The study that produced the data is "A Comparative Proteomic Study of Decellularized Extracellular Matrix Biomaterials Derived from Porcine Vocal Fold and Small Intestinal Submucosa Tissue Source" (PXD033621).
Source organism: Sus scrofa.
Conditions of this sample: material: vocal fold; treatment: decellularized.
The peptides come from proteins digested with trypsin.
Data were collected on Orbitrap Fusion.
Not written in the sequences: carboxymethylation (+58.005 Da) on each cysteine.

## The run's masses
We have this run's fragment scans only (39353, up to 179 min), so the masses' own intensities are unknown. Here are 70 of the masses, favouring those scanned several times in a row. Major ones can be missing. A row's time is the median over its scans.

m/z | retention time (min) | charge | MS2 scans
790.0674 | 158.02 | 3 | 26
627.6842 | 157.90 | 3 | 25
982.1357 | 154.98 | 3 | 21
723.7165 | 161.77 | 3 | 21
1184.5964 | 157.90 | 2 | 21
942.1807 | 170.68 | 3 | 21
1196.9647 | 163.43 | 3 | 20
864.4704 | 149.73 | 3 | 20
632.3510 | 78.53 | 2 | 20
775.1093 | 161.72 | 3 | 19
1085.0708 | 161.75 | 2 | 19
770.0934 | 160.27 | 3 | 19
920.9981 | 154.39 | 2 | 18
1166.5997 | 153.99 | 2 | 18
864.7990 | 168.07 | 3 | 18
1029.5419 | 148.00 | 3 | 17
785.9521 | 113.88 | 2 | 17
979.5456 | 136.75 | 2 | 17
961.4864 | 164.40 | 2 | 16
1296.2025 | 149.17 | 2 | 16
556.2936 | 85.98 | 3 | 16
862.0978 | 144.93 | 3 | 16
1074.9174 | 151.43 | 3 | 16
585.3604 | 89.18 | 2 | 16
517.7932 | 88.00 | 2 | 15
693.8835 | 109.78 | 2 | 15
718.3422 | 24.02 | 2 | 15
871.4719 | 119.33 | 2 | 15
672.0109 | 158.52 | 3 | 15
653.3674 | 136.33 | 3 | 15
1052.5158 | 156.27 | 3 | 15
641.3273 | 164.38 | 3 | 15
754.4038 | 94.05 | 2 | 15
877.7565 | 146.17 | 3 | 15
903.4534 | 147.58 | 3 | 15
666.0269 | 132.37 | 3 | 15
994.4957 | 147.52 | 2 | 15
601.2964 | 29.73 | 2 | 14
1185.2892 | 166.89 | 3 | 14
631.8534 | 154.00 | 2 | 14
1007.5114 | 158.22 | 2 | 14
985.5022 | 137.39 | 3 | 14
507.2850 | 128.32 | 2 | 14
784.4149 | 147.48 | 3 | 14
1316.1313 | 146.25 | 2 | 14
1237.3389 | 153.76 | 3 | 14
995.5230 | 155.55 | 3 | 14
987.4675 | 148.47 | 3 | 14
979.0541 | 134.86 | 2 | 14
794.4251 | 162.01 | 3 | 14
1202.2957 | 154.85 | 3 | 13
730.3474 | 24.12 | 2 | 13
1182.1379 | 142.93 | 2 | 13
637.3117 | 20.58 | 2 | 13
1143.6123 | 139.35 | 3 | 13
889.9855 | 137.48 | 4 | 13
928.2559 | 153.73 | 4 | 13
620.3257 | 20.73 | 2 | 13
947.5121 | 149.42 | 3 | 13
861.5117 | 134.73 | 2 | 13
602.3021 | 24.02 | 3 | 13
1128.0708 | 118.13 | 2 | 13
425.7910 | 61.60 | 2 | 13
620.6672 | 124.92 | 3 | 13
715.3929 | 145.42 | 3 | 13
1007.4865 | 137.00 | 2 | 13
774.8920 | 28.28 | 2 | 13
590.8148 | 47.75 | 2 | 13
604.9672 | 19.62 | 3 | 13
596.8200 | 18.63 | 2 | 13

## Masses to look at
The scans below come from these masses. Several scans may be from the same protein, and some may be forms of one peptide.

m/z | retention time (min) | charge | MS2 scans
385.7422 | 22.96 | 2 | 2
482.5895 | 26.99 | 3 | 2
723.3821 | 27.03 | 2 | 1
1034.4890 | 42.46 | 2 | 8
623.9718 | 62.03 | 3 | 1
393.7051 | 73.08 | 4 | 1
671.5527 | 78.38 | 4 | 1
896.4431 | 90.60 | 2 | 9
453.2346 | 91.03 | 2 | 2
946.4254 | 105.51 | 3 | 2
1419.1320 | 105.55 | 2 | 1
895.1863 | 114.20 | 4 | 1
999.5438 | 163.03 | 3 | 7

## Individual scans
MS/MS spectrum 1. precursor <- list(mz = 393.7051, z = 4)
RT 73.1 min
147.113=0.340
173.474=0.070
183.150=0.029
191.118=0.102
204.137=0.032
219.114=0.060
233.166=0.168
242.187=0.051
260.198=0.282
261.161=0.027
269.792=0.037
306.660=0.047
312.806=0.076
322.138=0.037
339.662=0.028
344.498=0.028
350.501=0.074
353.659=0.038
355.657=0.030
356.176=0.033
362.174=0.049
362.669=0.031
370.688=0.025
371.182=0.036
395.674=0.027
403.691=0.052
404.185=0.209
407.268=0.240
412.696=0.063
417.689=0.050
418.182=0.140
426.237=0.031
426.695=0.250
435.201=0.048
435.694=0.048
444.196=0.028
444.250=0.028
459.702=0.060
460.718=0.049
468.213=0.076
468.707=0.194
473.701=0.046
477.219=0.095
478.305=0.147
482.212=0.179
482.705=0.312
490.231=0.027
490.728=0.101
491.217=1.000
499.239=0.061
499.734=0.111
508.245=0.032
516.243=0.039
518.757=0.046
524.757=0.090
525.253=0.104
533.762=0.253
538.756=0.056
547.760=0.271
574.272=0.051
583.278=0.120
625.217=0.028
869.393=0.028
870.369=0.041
Leading candidate: QLDSADDVHLAFLK [fairly high]
Source protein: glycogenin glucosyltransferase (GYG2, A0A8D0UJF5)
Peak labels:
m/z 147.113: y1
m/z 191.118: int AF-CO
m/z 204.137: y3++
m/z 219.114: int AF
m/z 233.166: int FL-CO
m/z 242.187: y2-H2O
m/z 260.198: y2
m/z 261.161: int FL
m/z 407.268: y3
m/z 478.305: y4
m/z 482.212: b9-H2O++
m/z 482.705: b9-NH3++
m/z 491.217: b9++
m/z 538.756: b10-H2O++
m/z 547.760: b10++
m/z 574.272: b11-H2O++
m/z 583.278: b11++

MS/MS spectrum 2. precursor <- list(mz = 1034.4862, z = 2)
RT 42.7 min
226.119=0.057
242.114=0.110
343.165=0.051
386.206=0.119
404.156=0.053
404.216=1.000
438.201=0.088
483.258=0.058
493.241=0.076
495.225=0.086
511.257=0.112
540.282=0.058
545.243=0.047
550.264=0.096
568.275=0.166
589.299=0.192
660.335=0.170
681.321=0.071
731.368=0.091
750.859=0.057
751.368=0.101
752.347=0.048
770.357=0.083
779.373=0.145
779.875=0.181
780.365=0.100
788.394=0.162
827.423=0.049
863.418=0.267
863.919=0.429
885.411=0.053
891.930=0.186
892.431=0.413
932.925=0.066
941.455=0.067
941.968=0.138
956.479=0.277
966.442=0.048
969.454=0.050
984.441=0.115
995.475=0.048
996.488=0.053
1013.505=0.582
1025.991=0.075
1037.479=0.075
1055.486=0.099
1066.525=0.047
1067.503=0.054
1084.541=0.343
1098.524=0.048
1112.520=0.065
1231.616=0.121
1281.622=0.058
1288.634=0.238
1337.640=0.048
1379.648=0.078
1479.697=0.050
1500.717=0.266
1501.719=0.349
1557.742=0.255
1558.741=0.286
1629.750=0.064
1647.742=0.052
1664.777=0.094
Leading candidate: not identified

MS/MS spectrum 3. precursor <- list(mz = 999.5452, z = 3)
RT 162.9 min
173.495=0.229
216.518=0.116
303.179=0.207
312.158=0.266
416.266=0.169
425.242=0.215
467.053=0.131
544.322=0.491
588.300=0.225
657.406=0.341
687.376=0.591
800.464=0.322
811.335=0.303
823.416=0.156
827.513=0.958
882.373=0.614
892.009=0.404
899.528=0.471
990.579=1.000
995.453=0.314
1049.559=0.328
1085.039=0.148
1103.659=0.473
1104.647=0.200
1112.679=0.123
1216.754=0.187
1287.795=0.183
Leading candidate: IVPVDIYVPGCPPTAEALLYGILQLQR [fairly high]
Source protein: NADH dehydrogenase [ubiquinone] iron-sulfur protein 7, mitochondrial (NDUFS7, A0A8D1J578)
Peak labels:
m/z 303.179: y2
m/z 312.158: int PVD
m/z 416.266: y3
m/z 425.242: int PVDI
m/z 544.322: y4
m/z 657.406: y5
m/z 687.376: int PVDIYV
m/z 800.464: b7
m/z 827.513: y7
m/z 892.009: y16++
m/z 899.528: b8
m/z 990.579: y8
m/z 1049.559: y19++
m/z 1103.659: y9
m/z 1216.754: y10
m/z 1287.795: y11

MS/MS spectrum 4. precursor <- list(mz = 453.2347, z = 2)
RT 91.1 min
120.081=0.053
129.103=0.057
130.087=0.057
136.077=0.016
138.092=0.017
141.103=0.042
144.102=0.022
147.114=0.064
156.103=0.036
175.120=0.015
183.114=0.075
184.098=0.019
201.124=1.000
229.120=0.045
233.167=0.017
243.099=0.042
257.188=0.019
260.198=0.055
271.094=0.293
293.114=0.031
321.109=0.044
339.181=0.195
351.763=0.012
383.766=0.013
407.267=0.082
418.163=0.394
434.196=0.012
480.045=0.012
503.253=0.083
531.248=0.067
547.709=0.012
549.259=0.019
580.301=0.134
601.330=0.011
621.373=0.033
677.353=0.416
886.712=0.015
Leading candidate: no reliable match

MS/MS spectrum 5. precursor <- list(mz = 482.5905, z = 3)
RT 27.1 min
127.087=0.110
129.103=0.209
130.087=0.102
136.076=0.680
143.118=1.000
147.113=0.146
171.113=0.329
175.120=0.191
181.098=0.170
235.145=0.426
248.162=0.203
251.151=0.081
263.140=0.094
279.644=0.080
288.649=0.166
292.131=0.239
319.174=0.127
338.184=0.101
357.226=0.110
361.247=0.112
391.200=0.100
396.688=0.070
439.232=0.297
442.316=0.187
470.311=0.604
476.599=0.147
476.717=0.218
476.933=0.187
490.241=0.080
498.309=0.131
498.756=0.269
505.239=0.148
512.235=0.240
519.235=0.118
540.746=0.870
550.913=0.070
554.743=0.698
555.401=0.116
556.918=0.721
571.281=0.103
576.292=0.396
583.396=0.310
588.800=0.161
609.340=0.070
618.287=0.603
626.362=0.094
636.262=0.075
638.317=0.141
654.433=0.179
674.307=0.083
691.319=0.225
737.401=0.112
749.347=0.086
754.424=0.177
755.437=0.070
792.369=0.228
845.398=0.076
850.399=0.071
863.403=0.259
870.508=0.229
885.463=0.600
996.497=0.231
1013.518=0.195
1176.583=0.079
Leading candidate: AVVYQMQQHLTK [high]
Source protein: DUF3456 domain-containing protein (A0A4X1VBV2)
Peak labels:
m/z 129.103: y1-H2O
m/z 130.087: y1-NH3
m/z 136.076: imm. Y
m/z 143.118: a2
m/z 147.113: y1
m/z 171.113: b2
m/z 248.162: y2
m/z 361.247: y3
m/z 391.200: int VYQ
m/z 498.309: y4
m/z 498.756: y8-NH3++
m/z 588.800: y9++
m/z 609.340: y5-NH3
m/z 626.362: y5
m/z 737.401: y6-NH3
m/z 754.424: y6
m/z 885.463: y7
m/z 996.497: y8-NH3
m/z 1013.518: y8
m/z 1176.583: y9

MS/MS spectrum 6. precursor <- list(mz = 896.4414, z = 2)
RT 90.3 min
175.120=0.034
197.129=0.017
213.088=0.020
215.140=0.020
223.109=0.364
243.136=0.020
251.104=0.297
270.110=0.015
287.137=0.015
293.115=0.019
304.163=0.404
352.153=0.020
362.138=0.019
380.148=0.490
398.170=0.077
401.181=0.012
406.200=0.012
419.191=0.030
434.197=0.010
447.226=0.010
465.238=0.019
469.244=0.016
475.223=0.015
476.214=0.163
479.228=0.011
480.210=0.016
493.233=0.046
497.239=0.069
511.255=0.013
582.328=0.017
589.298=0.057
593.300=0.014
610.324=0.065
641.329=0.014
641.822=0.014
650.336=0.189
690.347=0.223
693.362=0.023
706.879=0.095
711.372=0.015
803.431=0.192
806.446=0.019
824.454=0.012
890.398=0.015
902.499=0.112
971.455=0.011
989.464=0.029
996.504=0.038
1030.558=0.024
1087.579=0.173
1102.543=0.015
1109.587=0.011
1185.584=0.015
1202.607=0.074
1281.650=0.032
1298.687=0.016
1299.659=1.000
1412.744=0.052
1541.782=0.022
Leading candidate: no confident match

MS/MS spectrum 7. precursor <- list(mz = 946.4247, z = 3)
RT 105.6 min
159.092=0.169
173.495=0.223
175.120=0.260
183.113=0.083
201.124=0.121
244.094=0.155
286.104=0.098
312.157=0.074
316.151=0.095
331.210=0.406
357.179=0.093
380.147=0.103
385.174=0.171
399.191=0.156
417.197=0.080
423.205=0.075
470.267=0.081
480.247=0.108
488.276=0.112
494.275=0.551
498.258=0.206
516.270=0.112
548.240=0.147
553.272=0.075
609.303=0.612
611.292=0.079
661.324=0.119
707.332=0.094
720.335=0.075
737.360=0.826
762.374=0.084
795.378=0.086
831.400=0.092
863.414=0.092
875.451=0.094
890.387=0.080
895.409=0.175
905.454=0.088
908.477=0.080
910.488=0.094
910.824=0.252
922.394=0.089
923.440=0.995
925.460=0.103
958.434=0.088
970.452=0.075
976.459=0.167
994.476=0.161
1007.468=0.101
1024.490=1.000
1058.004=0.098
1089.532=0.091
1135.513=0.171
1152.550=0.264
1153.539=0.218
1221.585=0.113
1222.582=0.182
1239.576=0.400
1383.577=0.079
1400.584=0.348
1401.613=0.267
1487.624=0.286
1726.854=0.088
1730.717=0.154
Leading candidate: LSESVYTDVLDQSCSQTWQDYGVR [high]
Source protein: DUF3456 domain-containing protein (A0A4X1VBV2)
Peak labels:
m/z 159.092: imm. W
m/z 175.120: y1
m/z 183.113: b2-H2O
m/z 201.124: b2
m/z 244.094: int DQ
m/z 312.157: b3-H2O
m/z 316.151: int ESV
m/z 331.210: y3
m/z 357.179: int LDQ
m/z 380.147: int YTD
m/z 399.191: b4-H2O
m/z 417.197: b4
m/z 488.276: a5
m/z 494.275: y4
m/z 498.258: b5-H2O
m/z 516.270: b5
m/z 609.303: y5
m/z 611.292: y10-H2O++
m/z 661.324: b6-H2O
m/z 720.335: y6-NH3
m/z 737.360: y6
m/z 762.374: b7-H2O
m/z 895.409: b8
m/z 922.394: y15++
m/z 923.440: y7
m/z 976.459: b9-H2O
m/z 994.476: b9
m/z 1007.468: y8-NH3
m/z 1024.490: y8
m/z 1135.513: y9-NH3
m/z 1152.550: y9
m/z 1221.585: y10-H2O
m/z 1222.582: b11
m/z 1239.576: y10
m/z 1383.577: y11-NH3
m/z 1400.584: y11
m/z 1487.624: y12
m/z 1730.717: y14

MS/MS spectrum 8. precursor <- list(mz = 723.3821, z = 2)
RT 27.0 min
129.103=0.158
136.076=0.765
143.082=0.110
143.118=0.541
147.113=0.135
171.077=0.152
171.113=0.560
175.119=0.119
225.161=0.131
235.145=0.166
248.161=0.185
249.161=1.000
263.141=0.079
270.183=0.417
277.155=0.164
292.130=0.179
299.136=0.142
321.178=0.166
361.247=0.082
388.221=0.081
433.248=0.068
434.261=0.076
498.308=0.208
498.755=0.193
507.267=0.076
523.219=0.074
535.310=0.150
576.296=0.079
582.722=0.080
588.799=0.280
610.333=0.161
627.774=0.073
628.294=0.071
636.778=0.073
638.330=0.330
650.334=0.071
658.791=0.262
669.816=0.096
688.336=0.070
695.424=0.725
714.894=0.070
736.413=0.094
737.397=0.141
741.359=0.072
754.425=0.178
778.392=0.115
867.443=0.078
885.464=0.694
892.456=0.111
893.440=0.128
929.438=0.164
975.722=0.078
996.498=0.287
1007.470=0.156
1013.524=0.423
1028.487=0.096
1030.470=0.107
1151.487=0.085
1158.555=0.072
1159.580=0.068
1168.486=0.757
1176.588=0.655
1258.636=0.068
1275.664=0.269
Same neutral mass as scan 5, in a different charge state and at about the same time. Shared peaks include that scan's y2, y3, y4, y6, y7, y8, y9 and y9++.
Leading candidate: AVVYQMQQHLTK [high]
Source protein: DUF3456 domain-containing protein (A0A4X1VBV2)
Peak labels:
m/z 129.103: y1-H2O
m/z 136.076: imm. Y
m/z 143.118: a2
m/z 147.113: y1
m/z 171.113: b2
m/z 235.145: int VY-CO
m/z 248.161: y2
m/z 263.141: int VY
m/z 270.183: b3
m/z 292.130: int YQ
m/z 361.247: y3
m/z 433.248: b4
m/z 498.308: y4
m/z 498.755: y8-NH3++
m/z 507.267: y8++
m/z 588.799: y9++
m/z 638.330: y10++
m/z 650.334: b11++
m/z 736.413: y6-H2O
m/z 737.397: y6-NH3
m/z 754.425: y6
m/z 885.464: y7
m/z 996.498: y8-NH3
m/z 1013.524: y8
m/z 1176.588: y9
m/z 1258.636: y10-NH3
m/z 1275.664: y10

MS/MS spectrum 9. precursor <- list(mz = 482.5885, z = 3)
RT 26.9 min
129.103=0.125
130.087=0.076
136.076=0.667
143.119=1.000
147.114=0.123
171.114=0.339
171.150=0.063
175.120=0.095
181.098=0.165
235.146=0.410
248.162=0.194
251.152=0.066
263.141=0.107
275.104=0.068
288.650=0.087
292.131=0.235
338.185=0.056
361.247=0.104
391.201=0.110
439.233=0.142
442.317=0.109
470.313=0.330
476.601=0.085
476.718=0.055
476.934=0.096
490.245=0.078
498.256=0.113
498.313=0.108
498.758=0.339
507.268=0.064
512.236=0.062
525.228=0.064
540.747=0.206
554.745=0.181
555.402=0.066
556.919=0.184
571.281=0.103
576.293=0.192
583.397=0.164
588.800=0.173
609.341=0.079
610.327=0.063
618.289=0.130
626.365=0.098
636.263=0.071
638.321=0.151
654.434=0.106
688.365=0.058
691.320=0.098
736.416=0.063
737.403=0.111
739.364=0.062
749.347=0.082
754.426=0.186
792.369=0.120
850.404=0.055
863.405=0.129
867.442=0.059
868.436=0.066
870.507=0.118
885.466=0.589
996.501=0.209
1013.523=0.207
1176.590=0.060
Same neutral mass as scan 8, at another charge and at about the same time. Shared peaks include scan 8's y2, y3, y6, y7, y8, y8++, y9 and y9++.
Leading candidate: AVVYQMQQHLTK [high]
Source protein: DUF3456 domain-containing protein (A0A4X1VBV2)
Peak labels:
m/z 129.103: y1-H2O
m/z 130.087: y1-NH3
m/z 136.076: imm. Y
m/z 143.119: a2
m/z 147.114: y1
m/z 171.114: b2
m/z 235.146: int VY-CO
m/z 248.162: y2
m/z 251.152: int HL
m/z 263.141: int VY
m/z 292.131: int YQ
m/z 361.247: y3
m/z 391.201: int VYQ
m/z 498.256: y8-H2O++
m/z 498.758: y8-NH3++
m/z 507.268: y8++
m/z 525.228: int MQQH
m/z 588.800: y9++
m/z 609.341: y5-NH3
m/z 626.365: y5
m/z 736.416: y6-H2O
m/z 737.403: y6-NH3
m/z 754.426: y6
m/z 868.436: y7-NH3
m/z 885.466: y7
m/z 996.501: y8-NH3
m/z 1013.523: y8
m/z 1176.590: y9

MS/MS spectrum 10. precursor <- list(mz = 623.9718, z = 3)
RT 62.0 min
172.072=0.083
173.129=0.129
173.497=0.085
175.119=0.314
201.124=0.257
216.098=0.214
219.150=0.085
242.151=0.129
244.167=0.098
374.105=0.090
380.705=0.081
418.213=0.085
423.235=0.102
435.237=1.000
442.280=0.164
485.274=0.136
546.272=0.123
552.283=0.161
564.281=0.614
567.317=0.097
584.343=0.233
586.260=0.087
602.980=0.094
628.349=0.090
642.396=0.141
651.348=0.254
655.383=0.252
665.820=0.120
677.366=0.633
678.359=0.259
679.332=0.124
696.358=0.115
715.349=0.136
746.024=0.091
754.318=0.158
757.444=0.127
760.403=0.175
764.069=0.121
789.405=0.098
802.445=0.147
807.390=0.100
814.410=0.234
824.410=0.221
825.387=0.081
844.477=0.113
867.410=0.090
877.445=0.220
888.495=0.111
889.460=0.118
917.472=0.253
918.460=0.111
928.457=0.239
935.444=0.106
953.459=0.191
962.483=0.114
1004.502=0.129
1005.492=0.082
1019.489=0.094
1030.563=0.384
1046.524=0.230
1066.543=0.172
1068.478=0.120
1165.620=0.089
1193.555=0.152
Leading candidate: KENIVAFDEM[+15.9949]IEPYR [high]
Source protein: Solute carrier family 12 member 2 (SLC12A2, A0A8D1UYF1)
Peak labels:
m/z 175.119: y1
m/z 418.213: y3-NH3
m/z 435.237: y3
m/z 485.274: b4
m/z 546.272: y4-H2O
m/z 564.281: y4
m/z 567.317: b5-NH3
m/z 584.343: b5
m/z 655.383: b6
m/z 677.366: y5
m/z 760.403: y6-CH4SO
m/z 802.445: b7
m/z 807.390: y6-NH3
m/z 824.410: y6
m/z 917.472: b8
m/z 935.444: y7-H2O
m/z 953.459: y7
m/z 1046.524: b9
m/z 1068.478: y8
m/z 1193.555: b10
Apparently also in the isolation window: GNFNYVEFTR (2+, m/z 623.79): b2 172.072, y3 423.235, y4 552.283, y5 651.348, y6 814.410, y7 928.457

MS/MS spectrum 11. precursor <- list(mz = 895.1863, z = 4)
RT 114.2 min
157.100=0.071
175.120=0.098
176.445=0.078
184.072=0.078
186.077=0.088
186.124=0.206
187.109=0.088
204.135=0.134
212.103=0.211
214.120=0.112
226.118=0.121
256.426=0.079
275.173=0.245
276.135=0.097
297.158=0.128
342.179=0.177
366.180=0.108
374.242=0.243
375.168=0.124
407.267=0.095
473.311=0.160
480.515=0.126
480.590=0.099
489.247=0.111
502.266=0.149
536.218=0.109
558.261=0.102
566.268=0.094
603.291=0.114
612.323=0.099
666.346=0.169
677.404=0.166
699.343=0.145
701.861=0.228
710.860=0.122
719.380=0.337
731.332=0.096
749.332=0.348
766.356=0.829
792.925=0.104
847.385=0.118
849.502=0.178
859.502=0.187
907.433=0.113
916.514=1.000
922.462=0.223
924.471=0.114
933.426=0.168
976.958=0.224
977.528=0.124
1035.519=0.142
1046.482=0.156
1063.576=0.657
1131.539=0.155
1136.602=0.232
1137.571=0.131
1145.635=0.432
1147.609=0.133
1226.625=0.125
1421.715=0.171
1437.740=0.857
Leading candidate: NVQFNYPQASVTDVTQNSFPNYFGGSEIVVAGK [fairly high]
Source protein: Inter-alpha-trypsin inhibitor heavy chain H2 (ITIH2, O02668)
Peak labels:
m/z 186.124: a2
m/z 187.109: y2-NH3
m/z 204.135: y2
m/z 212.103: int PN
m/z 214.120: b2
m/z 226.118: int PQ
m/z 275.173: y3
m/z 276.135: int QF
m/z 297.158: int PQA
m/z 342.179: b3
m/z 374.242: y4
m/z 375.168: int NYP
m/z 473.311: y5
m/z 489.247: b4
m/z 603.291: b5
m/z 710.860: y14-NH3++
m/z 719.380: y14++
m/z 749.332: b6-NH3
m/z 766.356: b6
m/z 859.502: y9
m/z 916.514: y10
m/z 1063.576: y11
m/z 1131.539: b10-H2O
m/z 1437.740: y14

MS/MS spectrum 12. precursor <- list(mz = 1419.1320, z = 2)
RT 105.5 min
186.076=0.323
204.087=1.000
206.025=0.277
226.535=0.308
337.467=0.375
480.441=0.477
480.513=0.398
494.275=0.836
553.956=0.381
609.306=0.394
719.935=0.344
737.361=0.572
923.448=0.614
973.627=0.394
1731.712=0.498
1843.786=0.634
Same neutral mass as scan 7, in a different charge state and at about the same time. Recurring here: scan 7's y4, y5, y6 and y7.
Leading candidate: LSESVYTDVLDQSCSQTWQDYGVR [low]
Source protein: DUF3456 domain-containing protein (A0A4X1VBV2), if the peptide is right
Peak labels:
m/z 494.275: y4
m/z 609.306: y5
m/z 737.361: y6
m/z 923.448: y7
m/z 1843.786: y15

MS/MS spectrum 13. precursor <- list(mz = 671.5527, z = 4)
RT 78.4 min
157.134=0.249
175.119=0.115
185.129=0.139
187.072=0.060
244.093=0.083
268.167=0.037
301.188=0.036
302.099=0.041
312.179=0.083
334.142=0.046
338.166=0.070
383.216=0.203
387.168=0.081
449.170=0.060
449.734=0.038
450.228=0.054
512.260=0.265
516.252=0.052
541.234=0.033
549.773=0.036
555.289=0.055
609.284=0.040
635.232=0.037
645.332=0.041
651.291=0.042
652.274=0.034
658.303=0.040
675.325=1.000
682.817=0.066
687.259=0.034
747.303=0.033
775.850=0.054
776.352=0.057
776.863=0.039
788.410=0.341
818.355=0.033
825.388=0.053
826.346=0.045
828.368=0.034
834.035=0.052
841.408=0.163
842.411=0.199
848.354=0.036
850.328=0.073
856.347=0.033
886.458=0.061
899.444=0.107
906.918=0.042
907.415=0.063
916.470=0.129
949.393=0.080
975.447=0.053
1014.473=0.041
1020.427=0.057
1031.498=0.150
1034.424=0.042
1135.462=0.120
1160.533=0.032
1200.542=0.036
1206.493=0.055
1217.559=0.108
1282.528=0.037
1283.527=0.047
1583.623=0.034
Leading candidate: LATTCWHYVGEFGEDQIYEAHR [high]
Source protein: DUF3456 domain-containing protein (A0A4X1VBV2)
Peak labels:
m/z 157.134: a2
m/z 175.119: y1
m/z 185.129: b2
m/z 187.072: int GE
m/z 244.093: int DQ
m/z 268.167: b3-H2O
m/z 302.099: int GED
m/z 312.179: y2
m/z 334.142: int GEF
m/z 338.166: y5++
m/z 383.216: y3
m/z 449.170: int FGED
m/z 449.734: y7-H2O++
m/z 450.228: y7-NH3++
m/z 512.260: y4
m/z 516.252: y8++
m/z 609.284: y10++
m/z 651.291: b11-H2O++
m/z 658.303: y5-NH3
m/z 675.325: y5
m/z 682.817: y11++
m/z 775.850: y13++
m/z 776.352: y13++ isotope
m/z 788.410: y6
m/z 825.388: y14++
m/z 899.444: y7-NH3
m/z 906.918: y15++
m/z 907.415: y15++ isotope
m/z 916.470: y7
m/z 975.447: y16++
m/z 1014.473: y8-NH3
m/z 1031.498: y8
m/z 1160.533: y9
m/z 1200.542: y10-NH3
m/z 1217.559: y10

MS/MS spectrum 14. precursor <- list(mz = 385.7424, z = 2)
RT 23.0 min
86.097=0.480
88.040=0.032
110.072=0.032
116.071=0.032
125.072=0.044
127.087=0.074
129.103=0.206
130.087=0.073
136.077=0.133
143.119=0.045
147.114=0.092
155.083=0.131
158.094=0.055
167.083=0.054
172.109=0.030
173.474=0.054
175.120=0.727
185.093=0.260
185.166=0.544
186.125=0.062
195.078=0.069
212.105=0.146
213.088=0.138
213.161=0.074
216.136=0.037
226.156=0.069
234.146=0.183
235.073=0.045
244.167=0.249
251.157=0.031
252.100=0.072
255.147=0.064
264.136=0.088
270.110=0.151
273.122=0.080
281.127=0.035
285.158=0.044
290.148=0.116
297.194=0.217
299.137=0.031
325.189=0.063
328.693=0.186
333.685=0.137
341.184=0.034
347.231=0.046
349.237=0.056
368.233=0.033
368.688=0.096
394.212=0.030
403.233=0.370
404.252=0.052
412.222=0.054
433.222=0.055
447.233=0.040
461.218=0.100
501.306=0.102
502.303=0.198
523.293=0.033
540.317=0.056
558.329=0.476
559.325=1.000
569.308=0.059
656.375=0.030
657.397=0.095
Leading candidate: LVGPGLSK [high]
Source protein: DUF3456 domain-containing protein (A0A4X1VBV2)
Peak labels:
m/z 86.097: imm. L/I
m/z 129.103: y1-H2O
m/z 130.087: y1-NH3
m/z 147.114: y1
m/z 185.166: a2
m/z 212.105: int GPG
m/z 213.161: b2
m/z 216.136: y2-H2O
m/z 234.146: y2
m/z 251.157: y5++
m/z 325.189: int GPGL
m/z 347.231: y3
m/z 404.252: y4
m/z 501.306: y5
m/z 540.317: y6-H2O
m/z 558.329: y6
m/z 657.397: y7
Apparently also in the isolation window: DPGVLDR (2+, m/z 386.20): y1 175.120, b2 213.088, b3 270.110, y2 290.148, y3 403.233, y4 502.303, y5 559.325, y6 656.375

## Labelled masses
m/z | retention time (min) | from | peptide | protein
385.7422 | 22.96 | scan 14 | LVGPGLSK | DUF3456 domain-containing protein (A0A4X1VBV2)
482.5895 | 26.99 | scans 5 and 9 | AVVYQMQQHLTK | DUF3456 domain-containing protein (A0A4X1VBV2)
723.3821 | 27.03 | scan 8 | AVVYQMQQHLTK | DUF3456 domain-containing protein (A0A4X1VBV2)
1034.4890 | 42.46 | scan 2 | unknown | -
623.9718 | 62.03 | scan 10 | KENIVAFDEM[+15.9949]IEPYR | SLC12A2
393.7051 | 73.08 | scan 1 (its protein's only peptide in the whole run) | QLDSADDVHLAFLK | GYG2 (rests on one peptide)
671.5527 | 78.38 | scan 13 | LATTCWHYVGEFGEDQIYEAHR | DUF3456 domain-containing protein (A0A4X1VBV2)
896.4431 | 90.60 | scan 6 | unknown | -
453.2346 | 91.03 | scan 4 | unknown | -
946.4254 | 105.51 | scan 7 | LSESVYTDVLDQSCSQTWQDYGVR | DUF3456 domain-containing protein (A0A4X1VBV2)
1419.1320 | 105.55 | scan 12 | LSESVYTDVLDQSCSQTWQDYGVR (uncertain) | DUF3456 domain-containing protein (A0A4X1VBV2), if the peptide is right
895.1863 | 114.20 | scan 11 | NVQFNYPQASVTDVTQNSFPNYFGGSEIVVAGK | ITIH2
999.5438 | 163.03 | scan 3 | IVPVDIYVPGCPPTAEALLYGILQLQR | NDUFS7

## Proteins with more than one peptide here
- Scans 5, 7, 8, 9, 13 and 14: 4 peptides of DUF3456 domain-containing protein (A0A4X1VBV2). These scans cover residues 63-74, 90-113, 121-128 and 147-168 of its 232 residues. Scan 12 may belong here too.